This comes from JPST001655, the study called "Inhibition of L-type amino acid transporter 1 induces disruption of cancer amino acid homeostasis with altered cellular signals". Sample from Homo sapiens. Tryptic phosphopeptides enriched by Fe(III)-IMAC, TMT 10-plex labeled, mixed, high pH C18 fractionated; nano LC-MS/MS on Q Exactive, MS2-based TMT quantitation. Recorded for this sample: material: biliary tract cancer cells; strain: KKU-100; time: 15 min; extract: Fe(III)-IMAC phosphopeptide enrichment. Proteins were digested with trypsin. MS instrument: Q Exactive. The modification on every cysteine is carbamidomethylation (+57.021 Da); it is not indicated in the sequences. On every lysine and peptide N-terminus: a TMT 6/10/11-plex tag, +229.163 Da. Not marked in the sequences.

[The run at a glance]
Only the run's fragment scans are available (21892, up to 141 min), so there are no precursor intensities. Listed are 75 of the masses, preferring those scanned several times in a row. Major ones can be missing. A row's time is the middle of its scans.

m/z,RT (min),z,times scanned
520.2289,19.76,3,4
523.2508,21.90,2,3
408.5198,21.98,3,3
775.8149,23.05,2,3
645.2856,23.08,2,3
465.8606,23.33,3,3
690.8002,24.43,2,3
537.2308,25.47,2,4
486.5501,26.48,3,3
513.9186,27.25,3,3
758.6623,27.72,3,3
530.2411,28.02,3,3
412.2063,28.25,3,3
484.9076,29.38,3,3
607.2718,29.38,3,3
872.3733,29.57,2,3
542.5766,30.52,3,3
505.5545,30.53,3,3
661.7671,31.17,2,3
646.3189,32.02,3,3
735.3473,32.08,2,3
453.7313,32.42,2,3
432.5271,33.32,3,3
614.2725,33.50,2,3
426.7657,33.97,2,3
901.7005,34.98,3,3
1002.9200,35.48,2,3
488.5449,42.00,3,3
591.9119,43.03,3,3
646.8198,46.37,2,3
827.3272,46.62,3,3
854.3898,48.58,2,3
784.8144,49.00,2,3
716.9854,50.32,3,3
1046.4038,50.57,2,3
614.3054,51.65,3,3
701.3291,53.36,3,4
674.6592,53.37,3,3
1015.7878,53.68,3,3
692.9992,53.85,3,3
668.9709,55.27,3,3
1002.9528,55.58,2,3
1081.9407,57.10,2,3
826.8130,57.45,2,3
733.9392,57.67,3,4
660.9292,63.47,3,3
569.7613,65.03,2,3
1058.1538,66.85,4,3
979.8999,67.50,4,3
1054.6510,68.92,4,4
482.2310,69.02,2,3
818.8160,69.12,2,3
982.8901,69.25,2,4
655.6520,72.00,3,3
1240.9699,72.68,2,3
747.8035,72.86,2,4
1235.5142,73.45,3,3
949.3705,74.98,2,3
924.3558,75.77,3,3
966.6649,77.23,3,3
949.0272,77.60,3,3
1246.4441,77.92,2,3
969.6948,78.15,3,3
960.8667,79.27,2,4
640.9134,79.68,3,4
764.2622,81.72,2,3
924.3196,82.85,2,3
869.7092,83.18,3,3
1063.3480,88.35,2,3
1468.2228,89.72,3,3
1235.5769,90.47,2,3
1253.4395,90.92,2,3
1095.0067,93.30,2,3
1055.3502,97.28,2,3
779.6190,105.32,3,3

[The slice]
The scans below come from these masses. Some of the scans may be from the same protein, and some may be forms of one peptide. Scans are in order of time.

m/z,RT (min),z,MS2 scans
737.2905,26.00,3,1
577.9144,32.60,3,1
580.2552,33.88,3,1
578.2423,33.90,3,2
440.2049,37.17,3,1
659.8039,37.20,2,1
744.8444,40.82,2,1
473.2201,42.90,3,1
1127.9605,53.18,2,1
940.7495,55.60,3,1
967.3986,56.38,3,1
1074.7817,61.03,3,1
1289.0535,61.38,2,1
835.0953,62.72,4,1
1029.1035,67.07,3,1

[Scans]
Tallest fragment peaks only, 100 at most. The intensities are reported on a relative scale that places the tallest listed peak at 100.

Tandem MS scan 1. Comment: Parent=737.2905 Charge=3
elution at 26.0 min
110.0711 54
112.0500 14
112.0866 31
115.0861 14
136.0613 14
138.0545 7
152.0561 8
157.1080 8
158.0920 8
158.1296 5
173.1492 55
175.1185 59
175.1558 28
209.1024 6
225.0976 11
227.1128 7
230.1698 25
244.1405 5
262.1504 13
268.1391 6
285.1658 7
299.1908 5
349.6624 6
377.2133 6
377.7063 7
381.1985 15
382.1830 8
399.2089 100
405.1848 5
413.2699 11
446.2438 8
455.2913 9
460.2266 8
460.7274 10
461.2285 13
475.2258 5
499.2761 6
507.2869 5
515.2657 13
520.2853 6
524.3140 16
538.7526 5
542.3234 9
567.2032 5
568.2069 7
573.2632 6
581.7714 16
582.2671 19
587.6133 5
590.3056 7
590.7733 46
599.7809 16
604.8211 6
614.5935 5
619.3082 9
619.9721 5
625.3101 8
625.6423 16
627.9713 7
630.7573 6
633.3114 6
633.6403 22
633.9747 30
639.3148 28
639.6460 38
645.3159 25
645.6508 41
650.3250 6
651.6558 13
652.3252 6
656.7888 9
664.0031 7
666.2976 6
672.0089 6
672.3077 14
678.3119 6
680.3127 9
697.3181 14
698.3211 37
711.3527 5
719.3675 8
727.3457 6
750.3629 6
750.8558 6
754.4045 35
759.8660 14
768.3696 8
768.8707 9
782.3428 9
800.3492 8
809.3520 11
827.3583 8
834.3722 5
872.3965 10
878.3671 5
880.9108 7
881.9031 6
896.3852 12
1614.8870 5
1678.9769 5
Top candidate: unknown

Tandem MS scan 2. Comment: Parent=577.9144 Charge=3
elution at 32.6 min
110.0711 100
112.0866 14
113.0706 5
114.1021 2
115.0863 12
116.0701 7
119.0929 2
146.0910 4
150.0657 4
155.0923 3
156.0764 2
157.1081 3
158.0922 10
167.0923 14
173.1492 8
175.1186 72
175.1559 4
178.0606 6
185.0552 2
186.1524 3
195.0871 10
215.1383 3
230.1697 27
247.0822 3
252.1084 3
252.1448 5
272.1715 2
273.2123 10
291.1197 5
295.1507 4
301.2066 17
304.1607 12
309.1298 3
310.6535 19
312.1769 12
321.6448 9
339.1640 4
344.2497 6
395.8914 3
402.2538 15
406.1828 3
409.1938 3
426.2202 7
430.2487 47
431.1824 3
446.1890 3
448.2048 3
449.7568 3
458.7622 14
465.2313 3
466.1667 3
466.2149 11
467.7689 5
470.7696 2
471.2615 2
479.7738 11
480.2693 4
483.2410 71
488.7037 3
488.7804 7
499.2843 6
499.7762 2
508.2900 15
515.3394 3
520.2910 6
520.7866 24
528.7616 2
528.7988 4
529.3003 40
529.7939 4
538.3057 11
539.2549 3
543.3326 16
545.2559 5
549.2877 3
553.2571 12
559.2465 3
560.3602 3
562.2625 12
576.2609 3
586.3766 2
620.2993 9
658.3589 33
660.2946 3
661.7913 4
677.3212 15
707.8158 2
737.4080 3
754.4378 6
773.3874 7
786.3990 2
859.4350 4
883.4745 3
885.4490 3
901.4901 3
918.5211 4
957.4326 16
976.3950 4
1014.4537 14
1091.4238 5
Top candidate: AELDDS(ph)DGHGNHR
Reliability: 99%
Assignments: 175.12 [y1]; 312.18 [y2]; 426.22 [y3]; 483.24 [y4]; 620.30 [y5]; 310.65 [y5^2]; 677.32 [y6]; 339.16 [y6^2]; 301.21 [b1]; 430.25 [b2]; 543.33 [b3]; 658.36 [b4]; 773.39 [b5]; 157.11 [y1-H2O]; 158.09 [y1-NH3]; 295.15 [y2-NH3]; 409.19 [y3-NH3]; 465.23 [y4-H2O]; 466.21 [y4-NH3]; 660.29 [y6-NH3]; 976.40 [y9-H3PO4]; 488.70 [y9-H3PO4^2]; 1091.42 [y10-H3PO4]; 957.43 [b7-H3PO4]; 1014.45 [b8-H3PO4]; 576.26 [b9-H3PO4^2]; 661.79 [b11-H3PO4^2]; 273.21 [a1]; 402.25 [a2]; 515.34 [a3]; 545.26 [precursor-H3PO4^3]; 167.09 [int GH-CO]; 195.09 [int GH]; 252.11 [int NH]; 309.13 [int HGN]; 446.19 [int HGNH]; 110.07 [H immonium]; 112.09 [R-NH3 immonium]; 230.17 [tag ion]

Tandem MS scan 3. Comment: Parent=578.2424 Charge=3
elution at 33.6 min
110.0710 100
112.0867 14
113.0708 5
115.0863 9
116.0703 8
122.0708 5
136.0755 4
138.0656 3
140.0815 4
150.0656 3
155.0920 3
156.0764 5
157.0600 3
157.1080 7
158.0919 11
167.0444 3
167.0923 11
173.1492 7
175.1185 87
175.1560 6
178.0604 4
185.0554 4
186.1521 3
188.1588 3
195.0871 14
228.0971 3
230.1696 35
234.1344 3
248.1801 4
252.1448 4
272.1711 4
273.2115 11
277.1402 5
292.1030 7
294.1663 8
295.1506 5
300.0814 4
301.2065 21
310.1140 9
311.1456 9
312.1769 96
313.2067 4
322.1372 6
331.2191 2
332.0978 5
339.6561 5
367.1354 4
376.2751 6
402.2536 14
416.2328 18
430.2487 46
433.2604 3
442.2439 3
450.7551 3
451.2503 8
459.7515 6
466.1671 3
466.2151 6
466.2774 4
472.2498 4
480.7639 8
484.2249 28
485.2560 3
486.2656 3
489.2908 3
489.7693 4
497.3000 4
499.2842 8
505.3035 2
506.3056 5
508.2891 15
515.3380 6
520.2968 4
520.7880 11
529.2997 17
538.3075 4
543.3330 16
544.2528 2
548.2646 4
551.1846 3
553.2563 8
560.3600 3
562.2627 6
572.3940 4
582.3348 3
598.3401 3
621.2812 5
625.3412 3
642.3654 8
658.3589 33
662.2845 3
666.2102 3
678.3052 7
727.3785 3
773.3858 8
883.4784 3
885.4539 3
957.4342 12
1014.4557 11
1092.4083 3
Relative to scan 2, the neutral mass is about 0.98 Da heavier. Recurring here: scan 2's b1, b2, b3, b4, b5, y1 and y2. Moved by the same mass, divided by the ion's charge: scan 2's y4 to 484.22, y5 to 621.28, y5^2 to 311.15, y6 to 678.31, y6^2 to 339.66.
Top candidate: AELDDS(ph)DGHGN(deam)HR
Reliability: 90%
Assignments: 175.12 [y1]; 312.18 [y2]; 484.22 [y4]; 621.28 [y5]; 311.15 [y5^2]; 678.31 [y6]; 339.66 [y6^2]; 301.21 [b1]; 430.25 [b2]; 543.33 [b3]; 658.36 [b4]; 773.39 [b5]; 157.11 [y1-H2O]; 158.09 [y1-NH3]; 294.17 [y2-H2O]; 295.15 [y2-NH3]; 466.22 [y4-H2O]; 1092.41 [y10-H3PO4]; 957.43 [b7-H3PO4]; 1014.46 [b8-H3PO4]; 662.28 [b11-H3PO4^2]; 273.21 [a1]; 402.25 [a2]; 515.34 [a3]; 167.09 [int GH-CO]; 195.09 [int GH]; 310.11 [int DGH]; 367.14 [int DGHG]; 110.07 [H immonium]; 112.09 [R-NH3 immonium]; 230.17 [tag ion]

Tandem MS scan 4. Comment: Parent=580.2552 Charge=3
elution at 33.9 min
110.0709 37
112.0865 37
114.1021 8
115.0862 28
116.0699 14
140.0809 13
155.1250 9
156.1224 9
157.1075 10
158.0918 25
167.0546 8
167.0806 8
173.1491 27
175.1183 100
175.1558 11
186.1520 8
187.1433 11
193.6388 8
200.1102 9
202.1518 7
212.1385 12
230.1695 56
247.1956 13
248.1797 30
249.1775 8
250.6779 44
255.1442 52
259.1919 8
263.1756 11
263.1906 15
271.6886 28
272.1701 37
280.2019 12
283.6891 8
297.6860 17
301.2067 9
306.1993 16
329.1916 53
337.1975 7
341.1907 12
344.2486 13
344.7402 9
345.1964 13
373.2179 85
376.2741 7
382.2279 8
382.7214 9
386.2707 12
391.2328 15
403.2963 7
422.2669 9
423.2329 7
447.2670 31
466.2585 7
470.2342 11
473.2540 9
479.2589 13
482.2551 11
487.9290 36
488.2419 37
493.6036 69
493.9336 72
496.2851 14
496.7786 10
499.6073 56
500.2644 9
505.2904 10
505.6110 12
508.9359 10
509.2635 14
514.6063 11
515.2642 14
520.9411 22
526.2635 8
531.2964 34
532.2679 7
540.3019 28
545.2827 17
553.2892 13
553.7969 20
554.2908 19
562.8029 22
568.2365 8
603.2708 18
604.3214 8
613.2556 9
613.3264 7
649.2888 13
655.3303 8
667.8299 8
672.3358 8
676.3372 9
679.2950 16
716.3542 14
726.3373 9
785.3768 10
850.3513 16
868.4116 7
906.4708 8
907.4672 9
Top candidate: RRS(ph)M(ox)S(ph)IDDTPR
Reliability: 99%
Assignments: 175.12 [y1]; 272.17 [y2]; 373.22 [y3]; 488.24 [y4]; 603.27 [y5]; 716.35 [y6]; 386.27 [b1]; 193.64 [b1^2]; 271.69 [b2^2]; 157.11 [y1-H2O]; 158.09 [y1-NH3]; 255.14 [y2-NH3]; 470.23 [y4-H2O]; 785.38 [y7-H3PO4]; 263.18 [b2-NH3^2]; 306.20 [b3-H3PO4^2]; 112.09 [R-NH3 immonium]; 230.17 [tag ion]

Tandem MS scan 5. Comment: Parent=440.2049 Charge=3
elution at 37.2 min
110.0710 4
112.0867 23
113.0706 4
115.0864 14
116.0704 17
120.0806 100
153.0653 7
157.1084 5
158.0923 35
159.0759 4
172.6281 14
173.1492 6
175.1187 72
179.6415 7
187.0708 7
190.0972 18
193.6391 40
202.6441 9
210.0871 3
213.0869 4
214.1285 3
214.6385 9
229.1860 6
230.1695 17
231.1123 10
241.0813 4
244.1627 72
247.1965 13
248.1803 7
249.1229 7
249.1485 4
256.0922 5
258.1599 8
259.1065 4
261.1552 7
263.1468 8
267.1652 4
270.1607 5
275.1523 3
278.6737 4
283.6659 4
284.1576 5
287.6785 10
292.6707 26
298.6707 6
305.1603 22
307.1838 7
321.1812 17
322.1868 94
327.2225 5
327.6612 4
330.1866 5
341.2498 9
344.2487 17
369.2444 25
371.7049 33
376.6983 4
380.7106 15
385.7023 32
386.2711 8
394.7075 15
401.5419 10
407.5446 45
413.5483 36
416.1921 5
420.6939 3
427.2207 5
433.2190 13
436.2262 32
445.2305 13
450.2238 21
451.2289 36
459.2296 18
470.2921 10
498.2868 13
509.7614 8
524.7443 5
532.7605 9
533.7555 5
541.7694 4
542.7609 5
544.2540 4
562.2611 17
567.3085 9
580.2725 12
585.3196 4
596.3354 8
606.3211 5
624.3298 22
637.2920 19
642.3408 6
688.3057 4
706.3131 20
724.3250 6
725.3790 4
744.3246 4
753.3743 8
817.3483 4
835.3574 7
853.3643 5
Top candidate: RES(ph)GEEFR
Reliability: 99%
Assignments: 175.12 [y1]; 322.19 [y2]; 451.23 [y3]; 580.27 [y4]; 637.29 [y5]; 386.27 [b1]; 193.64 [b1^2]; 258.16 [b2^2]; 157.11 [y1-H2O]; 158.09 [y1-NH3]; 305.16 [y2-NH3]; 433.22 [y3-H2O]; 562.26 [y4-H2O]; 706.31 [y6-H3PO4]; 835.36 [y7-H3PO4]; 498.29 [b2-NH3]; 292.67 [b3-H3PO4^2]; 321.18 [b4-H3PO4^2]; 385.70 [b5-H3PO4^2]; 450.22 [b6-H3PO4^2]; 407.54 [precursor-H3PO4^3]; 159.08 [int GE-CO]; 187.07 [int GE]; 112.09 [R-NH3 immonium]; 120.08 [F immonium]; 230.17 [tag ion]

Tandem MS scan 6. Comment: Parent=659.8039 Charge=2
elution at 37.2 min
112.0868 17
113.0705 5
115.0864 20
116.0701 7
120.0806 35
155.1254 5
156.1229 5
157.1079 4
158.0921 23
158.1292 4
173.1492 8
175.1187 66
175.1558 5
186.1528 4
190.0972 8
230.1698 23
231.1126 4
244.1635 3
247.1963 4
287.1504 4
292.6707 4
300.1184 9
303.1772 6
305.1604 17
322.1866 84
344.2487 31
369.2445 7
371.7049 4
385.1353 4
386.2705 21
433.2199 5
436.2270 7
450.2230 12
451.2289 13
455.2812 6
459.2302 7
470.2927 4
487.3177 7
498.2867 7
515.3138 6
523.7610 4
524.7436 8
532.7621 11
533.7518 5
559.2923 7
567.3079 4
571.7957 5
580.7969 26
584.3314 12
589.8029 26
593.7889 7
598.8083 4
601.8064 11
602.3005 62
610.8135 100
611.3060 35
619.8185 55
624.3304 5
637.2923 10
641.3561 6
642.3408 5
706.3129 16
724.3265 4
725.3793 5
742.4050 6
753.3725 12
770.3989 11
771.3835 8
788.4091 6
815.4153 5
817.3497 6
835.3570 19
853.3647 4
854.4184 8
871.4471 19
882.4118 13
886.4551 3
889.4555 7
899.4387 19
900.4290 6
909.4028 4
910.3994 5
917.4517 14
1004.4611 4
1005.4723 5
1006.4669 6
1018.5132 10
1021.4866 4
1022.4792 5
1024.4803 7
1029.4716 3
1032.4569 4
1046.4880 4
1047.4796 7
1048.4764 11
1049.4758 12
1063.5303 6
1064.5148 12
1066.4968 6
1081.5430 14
The same neutral mass as scan 5, at another charge and at about the same time. Recurring here: scan 5's b1, y1, y2, y3 and y5.
Top candidate: RES(ph)GEEFR
Reliability: 99%
Assignments: 175.12 [y1]; 322.19 [y2]; 451.23 [y3]; 637.29 [y5]; 386.27 [b1]; 515.31 [b2]; 157.11 [y1-H2O]; 158.09 [y1-NH3]; 305.16 [y2-NH3]; 433.22 [y3-H2O]; 706.31 [y6-H3PO4]; 835.36 [y7-H3PO4]; 498.29 [b2-NH3]; 584.33 [b3-H3PO4]; 641.36 [b4-H3PO4]; 770.40 [b5-H3PO4]; 899.44 [b6-H3PO4]; 450.22 [b6-H3PO4^2]; 523.76 [b7-H3PO4^2]; 487.32 [a2]; 610.81 [precursor-H3PO4^2]; 112.09 [R-NH3 immonium]; 120.08 [F immonium]; 230.17 [tag ion]

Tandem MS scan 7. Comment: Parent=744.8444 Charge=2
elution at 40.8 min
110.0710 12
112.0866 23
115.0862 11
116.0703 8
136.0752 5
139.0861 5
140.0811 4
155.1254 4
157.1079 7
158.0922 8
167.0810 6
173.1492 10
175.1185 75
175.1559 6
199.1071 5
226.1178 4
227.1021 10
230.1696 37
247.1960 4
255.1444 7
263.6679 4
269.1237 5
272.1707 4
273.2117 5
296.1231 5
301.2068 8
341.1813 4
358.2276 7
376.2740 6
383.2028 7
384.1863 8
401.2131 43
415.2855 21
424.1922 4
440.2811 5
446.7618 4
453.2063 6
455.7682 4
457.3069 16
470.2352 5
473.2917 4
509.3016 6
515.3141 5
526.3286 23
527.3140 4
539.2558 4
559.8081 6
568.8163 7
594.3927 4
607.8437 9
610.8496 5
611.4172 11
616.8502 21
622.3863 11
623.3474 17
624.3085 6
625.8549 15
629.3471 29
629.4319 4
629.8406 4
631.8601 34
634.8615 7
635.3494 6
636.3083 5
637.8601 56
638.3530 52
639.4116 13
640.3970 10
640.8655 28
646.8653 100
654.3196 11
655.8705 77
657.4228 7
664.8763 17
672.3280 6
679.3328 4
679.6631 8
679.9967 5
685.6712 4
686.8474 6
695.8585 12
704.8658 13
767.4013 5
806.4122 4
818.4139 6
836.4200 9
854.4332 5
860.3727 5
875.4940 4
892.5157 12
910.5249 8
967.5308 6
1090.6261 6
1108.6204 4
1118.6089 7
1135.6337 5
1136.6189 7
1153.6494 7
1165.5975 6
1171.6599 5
Top candidate: ARS(ph)LPSS(ph)PER
Reliability: 85%
Next best: ARSLPS(ph)S(ph)PER (10%)
Positional isomers that this scan does not fully resolve.
Assignments (best match): 175.12 [y1]; 401.21 [y3]; 301.21 [b1]; 457.31 [b2]; 624.31 [b3]; 157.11 [y1-H2O]; 158.09 [y1-NH3]; 383.20 [y3-H2O]; 384.19 [y3-NH3]; 470.24 [y4-H3PO4]; 654.32 [y6-H3PO4]; 767.40 [y7-H3PO4]; 424.19 [y7-H2O^2]; 440.28 [b2-NH3]; 526.33 [b3-H3PO4]; 639.41 [b4-H3PO4]; 273.21 [a1]; 695.86 [precursor-H3PO4^2]; 112.09 [R-NH3 immonium]; 230.17 [tag ion]

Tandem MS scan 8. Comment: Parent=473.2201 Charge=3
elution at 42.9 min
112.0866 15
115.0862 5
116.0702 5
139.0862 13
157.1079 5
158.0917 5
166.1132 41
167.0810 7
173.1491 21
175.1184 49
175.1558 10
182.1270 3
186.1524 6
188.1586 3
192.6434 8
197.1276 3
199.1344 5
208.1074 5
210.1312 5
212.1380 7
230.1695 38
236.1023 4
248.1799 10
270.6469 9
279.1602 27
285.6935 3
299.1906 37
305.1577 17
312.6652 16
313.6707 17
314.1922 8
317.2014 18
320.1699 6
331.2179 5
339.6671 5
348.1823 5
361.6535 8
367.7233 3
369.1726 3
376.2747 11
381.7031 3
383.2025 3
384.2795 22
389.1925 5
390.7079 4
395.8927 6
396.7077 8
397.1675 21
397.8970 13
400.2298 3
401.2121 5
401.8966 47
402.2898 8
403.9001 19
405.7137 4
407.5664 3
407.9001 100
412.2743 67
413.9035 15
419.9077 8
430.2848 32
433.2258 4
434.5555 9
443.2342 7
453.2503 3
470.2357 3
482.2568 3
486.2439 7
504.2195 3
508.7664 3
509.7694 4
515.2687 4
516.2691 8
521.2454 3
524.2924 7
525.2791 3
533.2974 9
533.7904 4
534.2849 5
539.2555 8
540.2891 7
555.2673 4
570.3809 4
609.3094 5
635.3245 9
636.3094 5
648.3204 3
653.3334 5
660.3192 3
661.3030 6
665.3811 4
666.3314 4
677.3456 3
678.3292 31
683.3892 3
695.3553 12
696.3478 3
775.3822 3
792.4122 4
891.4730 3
Top candidate: SLPS(ph)S(ph)PERR
Reliability: 80%
Next best: S(ph)LPSS(ph)PERR (10%)
Positional isomers that this scan does not fully resolve.
Assignments (best match): 175.12 [y1]; 331.22 [y2]; 166.11 [y2^2]; 279.16 [y4^2]; 317.20 [b1]; 430.28 [b2]; 157.11 [y1-H2O]; 158.09 [y1-NH3]; 314.19 [y2-NH3]; 443.23 [y3-NH3]; 540.29 [y4-NH3]; 270.65 [y4-NH3^2]; 313.67 [y5-H3PO4^2]; 397.17 [y6-H3PO4^2]; 412.27 [b2-H2O]; 402.29 [a2]; 383.20 [int PER]; 112.09 [R-NH3 immonium]; 230.17 [tag ion]

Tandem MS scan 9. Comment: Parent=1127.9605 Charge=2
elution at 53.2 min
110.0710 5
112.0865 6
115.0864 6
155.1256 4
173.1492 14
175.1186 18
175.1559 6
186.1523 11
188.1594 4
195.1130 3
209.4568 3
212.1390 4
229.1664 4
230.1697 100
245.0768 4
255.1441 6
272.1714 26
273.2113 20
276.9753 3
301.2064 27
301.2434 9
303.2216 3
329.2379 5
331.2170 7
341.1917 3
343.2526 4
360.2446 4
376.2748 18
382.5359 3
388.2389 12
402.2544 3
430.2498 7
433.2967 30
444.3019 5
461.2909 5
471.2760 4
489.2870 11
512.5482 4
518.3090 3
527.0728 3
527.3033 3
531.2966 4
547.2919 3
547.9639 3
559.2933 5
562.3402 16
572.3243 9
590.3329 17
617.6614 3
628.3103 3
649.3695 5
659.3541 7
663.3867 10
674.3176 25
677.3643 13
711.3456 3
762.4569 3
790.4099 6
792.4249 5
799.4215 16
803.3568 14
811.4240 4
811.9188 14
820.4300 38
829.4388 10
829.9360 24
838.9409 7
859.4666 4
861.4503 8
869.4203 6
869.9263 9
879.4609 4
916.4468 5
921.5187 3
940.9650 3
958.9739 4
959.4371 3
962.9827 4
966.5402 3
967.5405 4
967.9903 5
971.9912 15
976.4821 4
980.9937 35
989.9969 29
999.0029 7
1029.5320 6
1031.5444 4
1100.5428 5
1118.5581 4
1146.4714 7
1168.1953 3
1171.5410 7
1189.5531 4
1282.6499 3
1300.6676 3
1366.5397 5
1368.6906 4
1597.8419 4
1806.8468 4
Top candidate: ASTTSLS(ph)GS(ph)DS(ph)ETEGK
Reliability: 85%
Next best: other (15%)
Assignments: 376.27 [y1]; 433.30 [y2]; 562.34 [y3]; 663.39 [y4]; 792.42 [y5]; 959.44 [y6]; 301.21 [b1]; 388.24 [b2]; 489.29 [b3]; 590.33 [b4]; 677.36 [b5]; 861.45 [y6-H3PO4]; 976.48 [y7-H3PO4]; 471.28 [b3-H2O]; 572.32 [b4-H2O]; 659.35 [b5-H2O]; 859.47 [b7-H3PO4]; 273.21 [a1]; 360.24 [a2]; 461.29 [a3]; 649.37 [a5]; 230.17 [tag ion]

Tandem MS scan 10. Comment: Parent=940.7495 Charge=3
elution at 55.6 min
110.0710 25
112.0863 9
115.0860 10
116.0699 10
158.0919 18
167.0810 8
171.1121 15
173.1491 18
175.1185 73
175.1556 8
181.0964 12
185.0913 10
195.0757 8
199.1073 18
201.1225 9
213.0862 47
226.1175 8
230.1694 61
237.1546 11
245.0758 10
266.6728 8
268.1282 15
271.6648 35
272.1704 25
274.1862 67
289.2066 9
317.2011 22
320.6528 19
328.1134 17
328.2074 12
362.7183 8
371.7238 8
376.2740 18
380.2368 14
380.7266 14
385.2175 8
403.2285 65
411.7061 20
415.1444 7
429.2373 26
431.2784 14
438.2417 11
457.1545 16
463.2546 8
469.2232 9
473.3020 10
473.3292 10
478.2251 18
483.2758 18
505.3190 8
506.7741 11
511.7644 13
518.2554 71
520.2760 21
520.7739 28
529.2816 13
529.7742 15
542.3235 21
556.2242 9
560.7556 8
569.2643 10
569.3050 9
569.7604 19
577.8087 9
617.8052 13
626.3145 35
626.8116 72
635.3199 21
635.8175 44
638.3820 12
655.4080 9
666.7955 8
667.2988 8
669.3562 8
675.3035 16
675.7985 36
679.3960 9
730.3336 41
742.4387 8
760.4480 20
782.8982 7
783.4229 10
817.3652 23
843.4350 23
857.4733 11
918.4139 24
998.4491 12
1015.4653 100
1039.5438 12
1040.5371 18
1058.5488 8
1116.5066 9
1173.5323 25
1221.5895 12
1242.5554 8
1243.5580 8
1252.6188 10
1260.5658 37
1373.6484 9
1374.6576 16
Top candidate: SRS(ph)LSNS(ph)NPDISGTPTSPDDEVR
Reliability: 90%
Next best: SRS(ph)LS(ph)NSNPDISGTPTSPDDEVR (10%)
Positional isomers that this scan does not fully resolve.
Assignments (best match): 175.12 [y1]; 274.19 [y2]; 403.23 [y3]; 518.26 [y4]; 730.33 [y6]; 817.37 [y7]; 918.41 [y8]; 1015.47 [y9]; 1116.51 [y10]; 1173.53 [y11]; 1260.57 [y12]; 1373.65 [y13]; 317.20 [b1]; 473.30 [b2]; 237.15 [b2^2]; 320.65 [b3^2]; 158.09 [y1-NH3]; 385.22 [y3-H2O]; 1242.56 [y12-H2O]; 542.32 [b3-H3PO4]; 271.66 [b3-H3PO4^2]; 655.41 [b4-H3PO4]; 328.21 [b4-H3PO4^2]; 742.44 [b5-H3PO4]; 371.72 [b5-H3PO4^2]; 411.71 [b5-H2O^2]; 469.22 [b6-NH3^2]; 569.26 [b8-H3PO4^2]; 675.30 [b10-H3PO4^2]; 289.21 [a1]; 167.08 [int SP-H2O]; 171.11 [int TP-CO]; 181.10 [int TP-H2O]; 185.09 [int SP]; 199.11 [int TP]; 201.12 [int LS]; 213.09 [int PD]; 245.08 [int DE]; 328.11 [int PDD]; 415.14 [int SPDD]; 457.15 [int PDDE]; 556.22 [int PDDEV]; 112.09 [R-NH3 immonium]; 230.17 [tag ion]; 1243.56 [y12-H2O+i]

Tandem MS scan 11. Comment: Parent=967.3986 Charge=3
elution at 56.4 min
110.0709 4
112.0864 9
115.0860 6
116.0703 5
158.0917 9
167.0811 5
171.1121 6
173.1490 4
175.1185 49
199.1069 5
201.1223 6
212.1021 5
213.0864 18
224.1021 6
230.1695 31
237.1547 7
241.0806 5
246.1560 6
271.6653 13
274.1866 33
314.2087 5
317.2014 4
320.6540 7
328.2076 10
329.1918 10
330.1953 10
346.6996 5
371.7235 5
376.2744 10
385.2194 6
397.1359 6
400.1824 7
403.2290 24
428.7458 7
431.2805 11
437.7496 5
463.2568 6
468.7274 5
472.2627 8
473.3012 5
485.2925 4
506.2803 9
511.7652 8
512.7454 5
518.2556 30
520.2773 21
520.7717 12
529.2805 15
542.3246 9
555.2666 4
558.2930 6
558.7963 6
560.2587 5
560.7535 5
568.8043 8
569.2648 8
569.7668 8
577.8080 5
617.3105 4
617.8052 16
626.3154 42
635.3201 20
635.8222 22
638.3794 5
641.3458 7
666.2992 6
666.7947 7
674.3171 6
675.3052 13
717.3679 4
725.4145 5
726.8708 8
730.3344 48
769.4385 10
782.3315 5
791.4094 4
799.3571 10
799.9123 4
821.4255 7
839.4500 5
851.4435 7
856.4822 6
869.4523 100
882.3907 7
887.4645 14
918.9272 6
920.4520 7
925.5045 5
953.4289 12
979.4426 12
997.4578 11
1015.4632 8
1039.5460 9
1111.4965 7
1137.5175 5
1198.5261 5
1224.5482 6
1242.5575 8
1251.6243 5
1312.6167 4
Compared with scan 10, the neutral mass is about 79.95 Da heavier. The peaks in common include scan 10's b2, b2^2, b3^2, y1, y2, y3, y4 and y6.
Top candidate: SRS(ph)LSNSNPDISGT(ph)PTS(ph)PDDEVR
Reliability: 50%
Next best: SRS(ph)LSNSNPDIS(ph)GTPTS(ph)PDDEVR (25%); SRS(ph)LSNS(ph)NPDISGTPTS(ph)PDDEVR (5%); SRS(ph)LSNSNPDIS(ph)GT(ph)PTSPDDEVR (5%)
Positional isomers that this scan does not fully resolve.
Assignments (best match): 175.12 [y1]; 274.19 [y2]; 403.23 [y3]; 518.26 [y4]; 730.33 [y6]; 317.20 [b1]; 473.30 [b2]; 237.15 [b2^2]; 320.65 [b3^2]; 158.09 [y1-NH3]; 385.22 [y3-H2O]; 799.36 [y7-H3PO4]; 400.18 [y7-H3PO4^2]; 997.46 [y9-H3PO4]; 542.32 [b3-H3PO4]; 271.67 [b3-H3PO4^2]; 328.21 [b4-H3PO4^2]; 371.72 [b5-H3PO4^2]; 856.48 [b6-H3PO4]; 428.75 [b6-H3PO4^2]; 468.73 [b6-H2O^2]; 472.26 [b7-H3PO4^2]; 1137.52 [b8-H2O]; 529.28 [b8-H3PO4^2]; 569.26 [b8-H2O^2]; 577.81 [b9-H3PO4^2]; 635.32 [b10-H3PO4^2]; 675.31 [b10-H2O^2]; 112.09 [R-NH3 immonium]; 230.17 [tag ion]; 569.77 [b8-H2O^2+i]; 635.82 [b10-H3PO4^2+i]

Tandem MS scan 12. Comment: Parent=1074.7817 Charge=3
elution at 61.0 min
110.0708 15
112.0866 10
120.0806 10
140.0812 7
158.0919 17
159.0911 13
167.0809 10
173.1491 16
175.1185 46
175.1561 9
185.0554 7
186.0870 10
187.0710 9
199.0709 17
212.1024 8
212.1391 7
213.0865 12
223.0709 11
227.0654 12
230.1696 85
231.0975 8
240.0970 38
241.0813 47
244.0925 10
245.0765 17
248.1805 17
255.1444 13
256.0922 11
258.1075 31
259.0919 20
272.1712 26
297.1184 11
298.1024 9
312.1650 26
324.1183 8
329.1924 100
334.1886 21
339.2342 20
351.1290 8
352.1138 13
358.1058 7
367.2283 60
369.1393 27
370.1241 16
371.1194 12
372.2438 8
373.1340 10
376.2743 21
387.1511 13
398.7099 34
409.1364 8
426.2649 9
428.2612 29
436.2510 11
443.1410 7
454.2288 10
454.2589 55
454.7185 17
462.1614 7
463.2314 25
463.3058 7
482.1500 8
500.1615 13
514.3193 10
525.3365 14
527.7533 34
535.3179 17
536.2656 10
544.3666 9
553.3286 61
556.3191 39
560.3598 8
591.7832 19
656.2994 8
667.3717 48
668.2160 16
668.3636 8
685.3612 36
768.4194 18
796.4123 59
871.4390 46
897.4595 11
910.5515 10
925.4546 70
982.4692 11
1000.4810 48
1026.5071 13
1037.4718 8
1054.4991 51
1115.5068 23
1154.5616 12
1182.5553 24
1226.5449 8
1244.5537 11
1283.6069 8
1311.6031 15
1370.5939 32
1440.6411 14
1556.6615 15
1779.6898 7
Top candidate: HSVNEEEQEEQGEGS(ph)EDEWEQVGPR
Reliability: 99%
Assignments: 175.12 [y1]; 272.17 [y2]; 329.19 [y3]; 428.26 [y4]; 556.32 [y5]; 685.36 [y6]; 871.44 [y7]; 1000.48 [y8]; 1115.51 [y9]; 1244.55 [y10]; 367.23 [b1]; 454.26 [b2]; 553.33 [b3]; 667.37 [b4]; 334.19 [b4^2]; 796.41 [b5]; 398.71 [b5^2]; 925.45 [b6]; 463.23 [b6^2]; 1054.50 [b7]; 527.75 [b7^2]; 1182.56 [b8]; 591.78 [b8^2]; 1311.60 [b9]; 656.30 [b9^2]; 1440.64 [b10]; 158.09 [y1-NH3]; 255.14 [y2-NH3]; 312.17 [y3-NH3]; 982.47 [y8-H2O]; 1226.54 [y10-H2O]; 1370.59 [y12-H3PO4]; 1556.66 [y14-H3PO4]; 436.25 [b2-H2O]; 535.32 [b3-H2O]; 454.23 [b6-H2O^2]; 454.72 [b6-NH3^2]; 1037.47 [b7-NH3]; 339.23 [a1]; 426.26 [a2]; 525.34 [a3]; 768.42 [a5]; 897.46 [a6]; 1026.51 [a7]; 1154.56 [a8]; 1283.61 [a9]; 186.09 [int QG]; 187.07 [int GE]; 227.07 [int ED-H2O]; 231.10 [int EE-CO]; 240.10 [int EQ-H2O]; 241.08 [int EE-H2O]; 244.09 [int NE]; 245.08 [int ED]; 258.11 [int EQ]; 259.09 [int EE]; 369.14 [int EEQ-H2O]; 373.13 [int NEE]; 387.15 [int EEQ]; 110.07 [H immonium]; 112.09 [R-NH3 immonium]; 159.09 [W immonium]; 230.17 [tag ion]

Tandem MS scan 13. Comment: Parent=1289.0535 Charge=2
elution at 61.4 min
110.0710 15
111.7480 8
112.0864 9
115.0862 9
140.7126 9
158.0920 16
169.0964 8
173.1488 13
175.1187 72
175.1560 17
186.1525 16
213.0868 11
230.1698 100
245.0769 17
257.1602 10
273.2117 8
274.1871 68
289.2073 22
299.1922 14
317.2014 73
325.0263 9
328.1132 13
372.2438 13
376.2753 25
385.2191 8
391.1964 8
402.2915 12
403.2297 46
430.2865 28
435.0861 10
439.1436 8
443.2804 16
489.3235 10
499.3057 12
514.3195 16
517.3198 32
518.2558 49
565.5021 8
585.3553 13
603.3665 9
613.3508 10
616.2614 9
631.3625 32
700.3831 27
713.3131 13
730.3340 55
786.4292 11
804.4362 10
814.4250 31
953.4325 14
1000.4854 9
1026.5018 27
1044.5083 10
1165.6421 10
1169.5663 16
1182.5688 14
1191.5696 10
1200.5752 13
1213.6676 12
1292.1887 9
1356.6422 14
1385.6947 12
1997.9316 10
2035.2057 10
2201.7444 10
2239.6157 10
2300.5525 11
Top candidate: SLSNSNPDIS(ph)GTPTS(ph)PDDEVR
Reliability: 25%
Next best: SLSNS(ph)NPDISGTPTS(ph)PDDEVR (20%); SLSNSNPDISGT(ph)PTS(ph)PDDEVR (15%); SLSNS(ph)NPDIS(ph)GTPTSPDDEVR (10%); other (30%)
Positional isomers that this scan does not fully resolve.
Assignments (best match): 175.12 [y1]; 274.19 [y2]; 403.23 [y3]; 518.26 [y4]; 730.33 [y6]; 317.20 [b1]; 430.29 [b2]; 517.32 [b3]; 631.36 [b4]; 1044.51 [b8]; 158.09 [y1-NH3]; 257.16 [y2-NH3]; 385.22 [y3-H2O]; 616.26 [y5-NH3]; 713.31 [y6-NH3]; 499.31 [b3-H2O]; 613.35 [b4-H2O]; 700.38 [b5-H2O]; 814.43 [b6-H2O]; 1026.50 [b8-H2O]; 289.21 [a1]; 402.29 [a2]; 489.32 [a3]; 603.37 [a4]; 213.09 [int PD]; 245.08 [int DE]; 328.11 [int PDD]; 112.09 [R-NH3 immonium]; 230.17 [tag ion]

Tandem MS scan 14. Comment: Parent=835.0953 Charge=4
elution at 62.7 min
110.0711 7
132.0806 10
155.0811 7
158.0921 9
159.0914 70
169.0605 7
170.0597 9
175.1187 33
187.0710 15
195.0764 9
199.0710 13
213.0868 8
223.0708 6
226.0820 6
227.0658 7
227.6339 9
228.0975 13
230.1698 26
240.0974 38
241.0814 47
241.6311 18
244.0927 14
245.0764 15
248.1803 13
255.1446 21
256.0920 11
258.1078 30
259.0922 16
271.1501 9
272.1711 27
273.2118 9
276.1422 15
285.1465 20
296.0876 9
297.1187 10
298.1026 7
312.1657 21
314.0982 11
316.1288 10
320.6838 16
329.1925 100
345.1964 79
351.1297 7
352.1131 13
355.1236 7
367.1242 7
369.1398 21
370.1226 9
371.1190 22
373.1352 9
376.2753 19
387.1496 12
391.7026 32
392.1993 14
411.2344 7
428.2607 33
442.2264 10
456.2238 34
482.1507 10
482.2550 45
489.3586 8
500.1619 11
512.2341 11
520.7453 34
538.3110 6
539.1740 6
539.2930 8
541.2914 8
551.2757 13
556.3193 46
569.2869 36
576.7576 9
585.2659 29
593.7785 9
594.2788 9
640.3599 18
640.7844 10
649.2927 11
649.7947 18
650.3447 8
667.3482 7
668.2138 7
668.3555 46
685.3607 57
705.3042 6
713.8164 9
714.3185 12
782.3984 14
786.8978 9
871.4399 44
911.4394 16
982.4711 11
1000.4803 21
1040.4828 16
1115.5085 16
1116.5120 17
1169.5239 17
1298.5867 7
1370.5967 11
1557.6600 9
Compared with scan 12, this peptide measures about 115.03 Da heavier. The peaks in common include that scan's y2, y3, y4, y5, y6, y7, y8 and y9. Shifted by that mass: that scan's b1 to 482.26 (b2 here).
Top candidate: N(deam)HS(ph)VNEEEQEEQGEGSEDEWEQVGPR
Reliability: 90%
Assignments: 175.12 [y1]; 272.17 [y2]; 329.19 [y3]; 428.26 [y4]; 556.32 [y5]; 685.36 [y6]; 871.44 [y7]; 1000.48 [y8]; 1115.51 [y9]; 345.20 [b1]; 482.26 [b2]; 241.63 [b2^2]; 158.09 [y1-NH3]; 255.14 [y2-NH3]; 312.17 [y3-NH3]; 411.23 [y4-NH3]; 539.29 [y5-NH3]; 667.35 [y6-H2O]; 982.47 [y8-H2O]; 1370.60 [y12-H2O]; 551.28 [b3-H3PO4]; 276.14 [b3-H3PO4^2]; 316.13 [b3-H2O^2]; 650.34 [b4-H3PO4]; 155.08 [int GP]; 169.06 [int GE-H2O]; 187.07 [int GE]; 226.08 [int NE-H2O]; 227.07 [int ED-H2O]; 240.10 [int EQ-H2O]; 241.08 [int EE-H2O]; 244.09 [int NE]; 245.08 [int ED]; 258.11 [int EQ]; 259.09 [int EE]; 355.12 [int NEE-H2O]; 369.14 [int EEQ-H2O]; 373.14 [int NEE]; 387.15 [int EEQ]; 110.07 [H immonium]; 159.09 [W immonium]; 230.17 [tag ion]; 1116.51 [y9+i]

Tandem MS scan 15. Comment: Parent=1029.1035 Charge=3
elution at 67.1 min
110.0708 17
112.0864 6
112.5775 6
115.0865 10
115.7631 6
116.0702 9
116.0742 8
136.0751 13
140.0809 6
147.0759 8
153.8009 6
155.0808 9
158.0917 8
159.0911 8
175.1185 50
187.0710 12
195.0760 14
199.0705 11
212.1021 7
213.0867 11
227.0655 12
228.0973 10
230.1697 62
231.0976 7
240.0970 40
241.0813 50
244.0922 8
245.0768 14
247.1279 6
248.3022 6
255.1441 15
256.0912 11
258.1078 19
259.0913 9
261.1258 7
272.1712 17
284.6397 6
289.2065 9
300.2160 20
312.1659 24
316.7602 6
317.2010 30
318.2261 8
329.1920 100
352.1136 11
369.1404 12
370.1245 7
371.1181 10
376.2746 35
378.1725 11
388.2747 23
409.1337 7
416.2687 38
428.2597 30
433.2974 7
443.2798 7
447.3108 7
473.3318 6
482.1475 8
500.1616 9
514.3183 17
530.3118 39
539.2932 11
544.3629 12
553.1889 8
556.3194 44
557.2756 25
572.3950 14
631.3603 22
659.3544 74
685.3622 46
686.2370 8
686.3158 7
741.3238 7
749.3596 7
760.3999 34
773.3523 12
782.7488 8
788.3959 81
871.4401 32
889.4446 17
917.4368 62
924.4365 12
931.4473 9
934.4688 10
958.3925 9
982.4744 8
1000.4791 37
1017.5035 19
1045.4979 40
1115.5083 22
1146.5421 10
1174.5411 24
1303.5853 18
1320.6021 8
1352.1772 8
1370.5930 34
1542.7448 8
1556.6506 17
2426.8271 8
Against scan 12, this peptide measures about 137.03 Da lighter. Recurring here: scan 12's y2, y3, y4, y5, y6, y7, y8 and y9. Moved by the same mass: that scan's b8 to 1045.50 (b7 here), b10 to 1303.59 (b9 here).
Top candidate: SVNEEEQEEQGEGS(ph)EDEWEQVGPR
Reliability: 99%
Assignments: 175.12 [y1]; 272.17 [y2]; 329.19 [y3]; 428.26 [y4]; 556.32 [y5]; 685.36 [y6]; 871.44 [y7]; 1000.48 [y8]; 1115.51 [y9]; 317.20 [b1]; 416.27 [b2]; 530.31 [b3]; 659.35 [b4]; 788.40 [b5]; 917.44 [b6]; 1045.50 [b7]; 1174.54 [b8]; 1303.59 [b9]; 158.09 [y1-NH3]; 255.14 [y2-NH3]; 312.17 [y3-NH3]; 539.29 [y5-NH3]; 982.47 [y8-H2O]; 1370.59 [y12-H3PO4]; 1556.65 [y14-H3PO4]; 289.21 [a1]; 388.27 [a2]; 631.36 [a4]; 760.40 [a5]; 889.44 [a6]; 1017.50 [a7]; 1146.54 [a8]; 155.08 [int GP]; 187.07 [int GE]; 227.07 [int ED-H2O]; 231.10 [int EE-CO]; 240.10 [int EQ-H2O]; 241.08 [int EE-H2O]; 244.09 [int NE]; 245.08 [int ED]; 258.11 [int EQ]; 259.09 [int EE]; 112.09 [R-NH3 immonium]; 159.09 [W immonium]; 230.17 [tag ion]

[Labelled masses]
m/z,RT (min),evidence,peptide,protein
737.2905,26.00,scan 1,unknown,-
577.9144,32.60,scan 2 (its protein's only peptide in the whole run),AELDDS(ph)DGHGNHR,SLC12A4 (rests on one peptide)
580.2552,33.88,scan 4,RRS(ph)M(ox)S(ph)IDDTPR,DOCK7
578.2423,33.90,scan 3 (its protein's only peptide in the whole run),AELDDS(ph)DGHGN(deam)HR,SLC12A4 (rests on one peptide)
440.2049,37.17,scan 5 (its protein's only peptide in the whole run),RES(ph)GEEFR,LRPAP1 (rests on one peptide)
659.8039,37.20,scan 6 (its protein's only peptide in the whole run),RES(ph)GEEFR,LRPAP1 (rests on one peptide)
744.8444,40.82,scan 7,ARS(ph)LPSS(ph)PER (site uncertain),PPP1R3D
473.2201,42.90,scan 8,SLPS(ph)S(ph)PERR (site uncertain),PPP1R3D
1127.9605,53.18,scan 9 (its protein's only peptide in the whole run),ASTTSLS(ph)GS(ph)DS(ph)ETEGK,CMTR1 (rests on one peptide)
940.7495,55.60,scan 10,SRS(ph)LSNS(ph)NPDISGTPTSPDDEVR (site uncertain),DOCK7
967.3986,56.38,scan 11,SRS(ph)LSNSNPDISGT(ph)PTS(ph)PDDEVR (site uncertain),DOCK7
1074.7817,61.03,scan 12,HSVNEEEQEEQGEGS(ph)EDEWEQVGPR,USP10
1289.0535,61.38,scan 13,SLSNSNPDIS(ph)GTPTS(ph)PDDEVR (only a guess),"DOCK7, if the peptide is right"
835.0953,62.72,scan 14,N(deam)HS(ph)VNEEEQEEQGEGSEDEWEQVGPR,USP10
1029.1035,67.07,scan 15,SVNEEEQEEQGEGS(ph)EDEWEQVGPR,USP10

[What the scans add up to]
- Scans 4, 10 and 11: 2 peptides of Dedicator of cytokinesis protein 7 (DOCK7, Q96N67). These scans cover residues 178-188 and 894-916 of its 2140 residues. Scan 13 may belong here too.
- Scans 7 and 8: 2 peptides of Protein phosphatase 1 regulatory subunit 3D (PPP1R3D, O95685). These scans cover residues 72-82 of its 299 residues.
- Scans 12, 14 and 15: 3 peptides of Ubiquitin carboxyl-terminal hydrolase 10 (USP10, Q14694). These scans cover residues 561-586 of its 798 residues.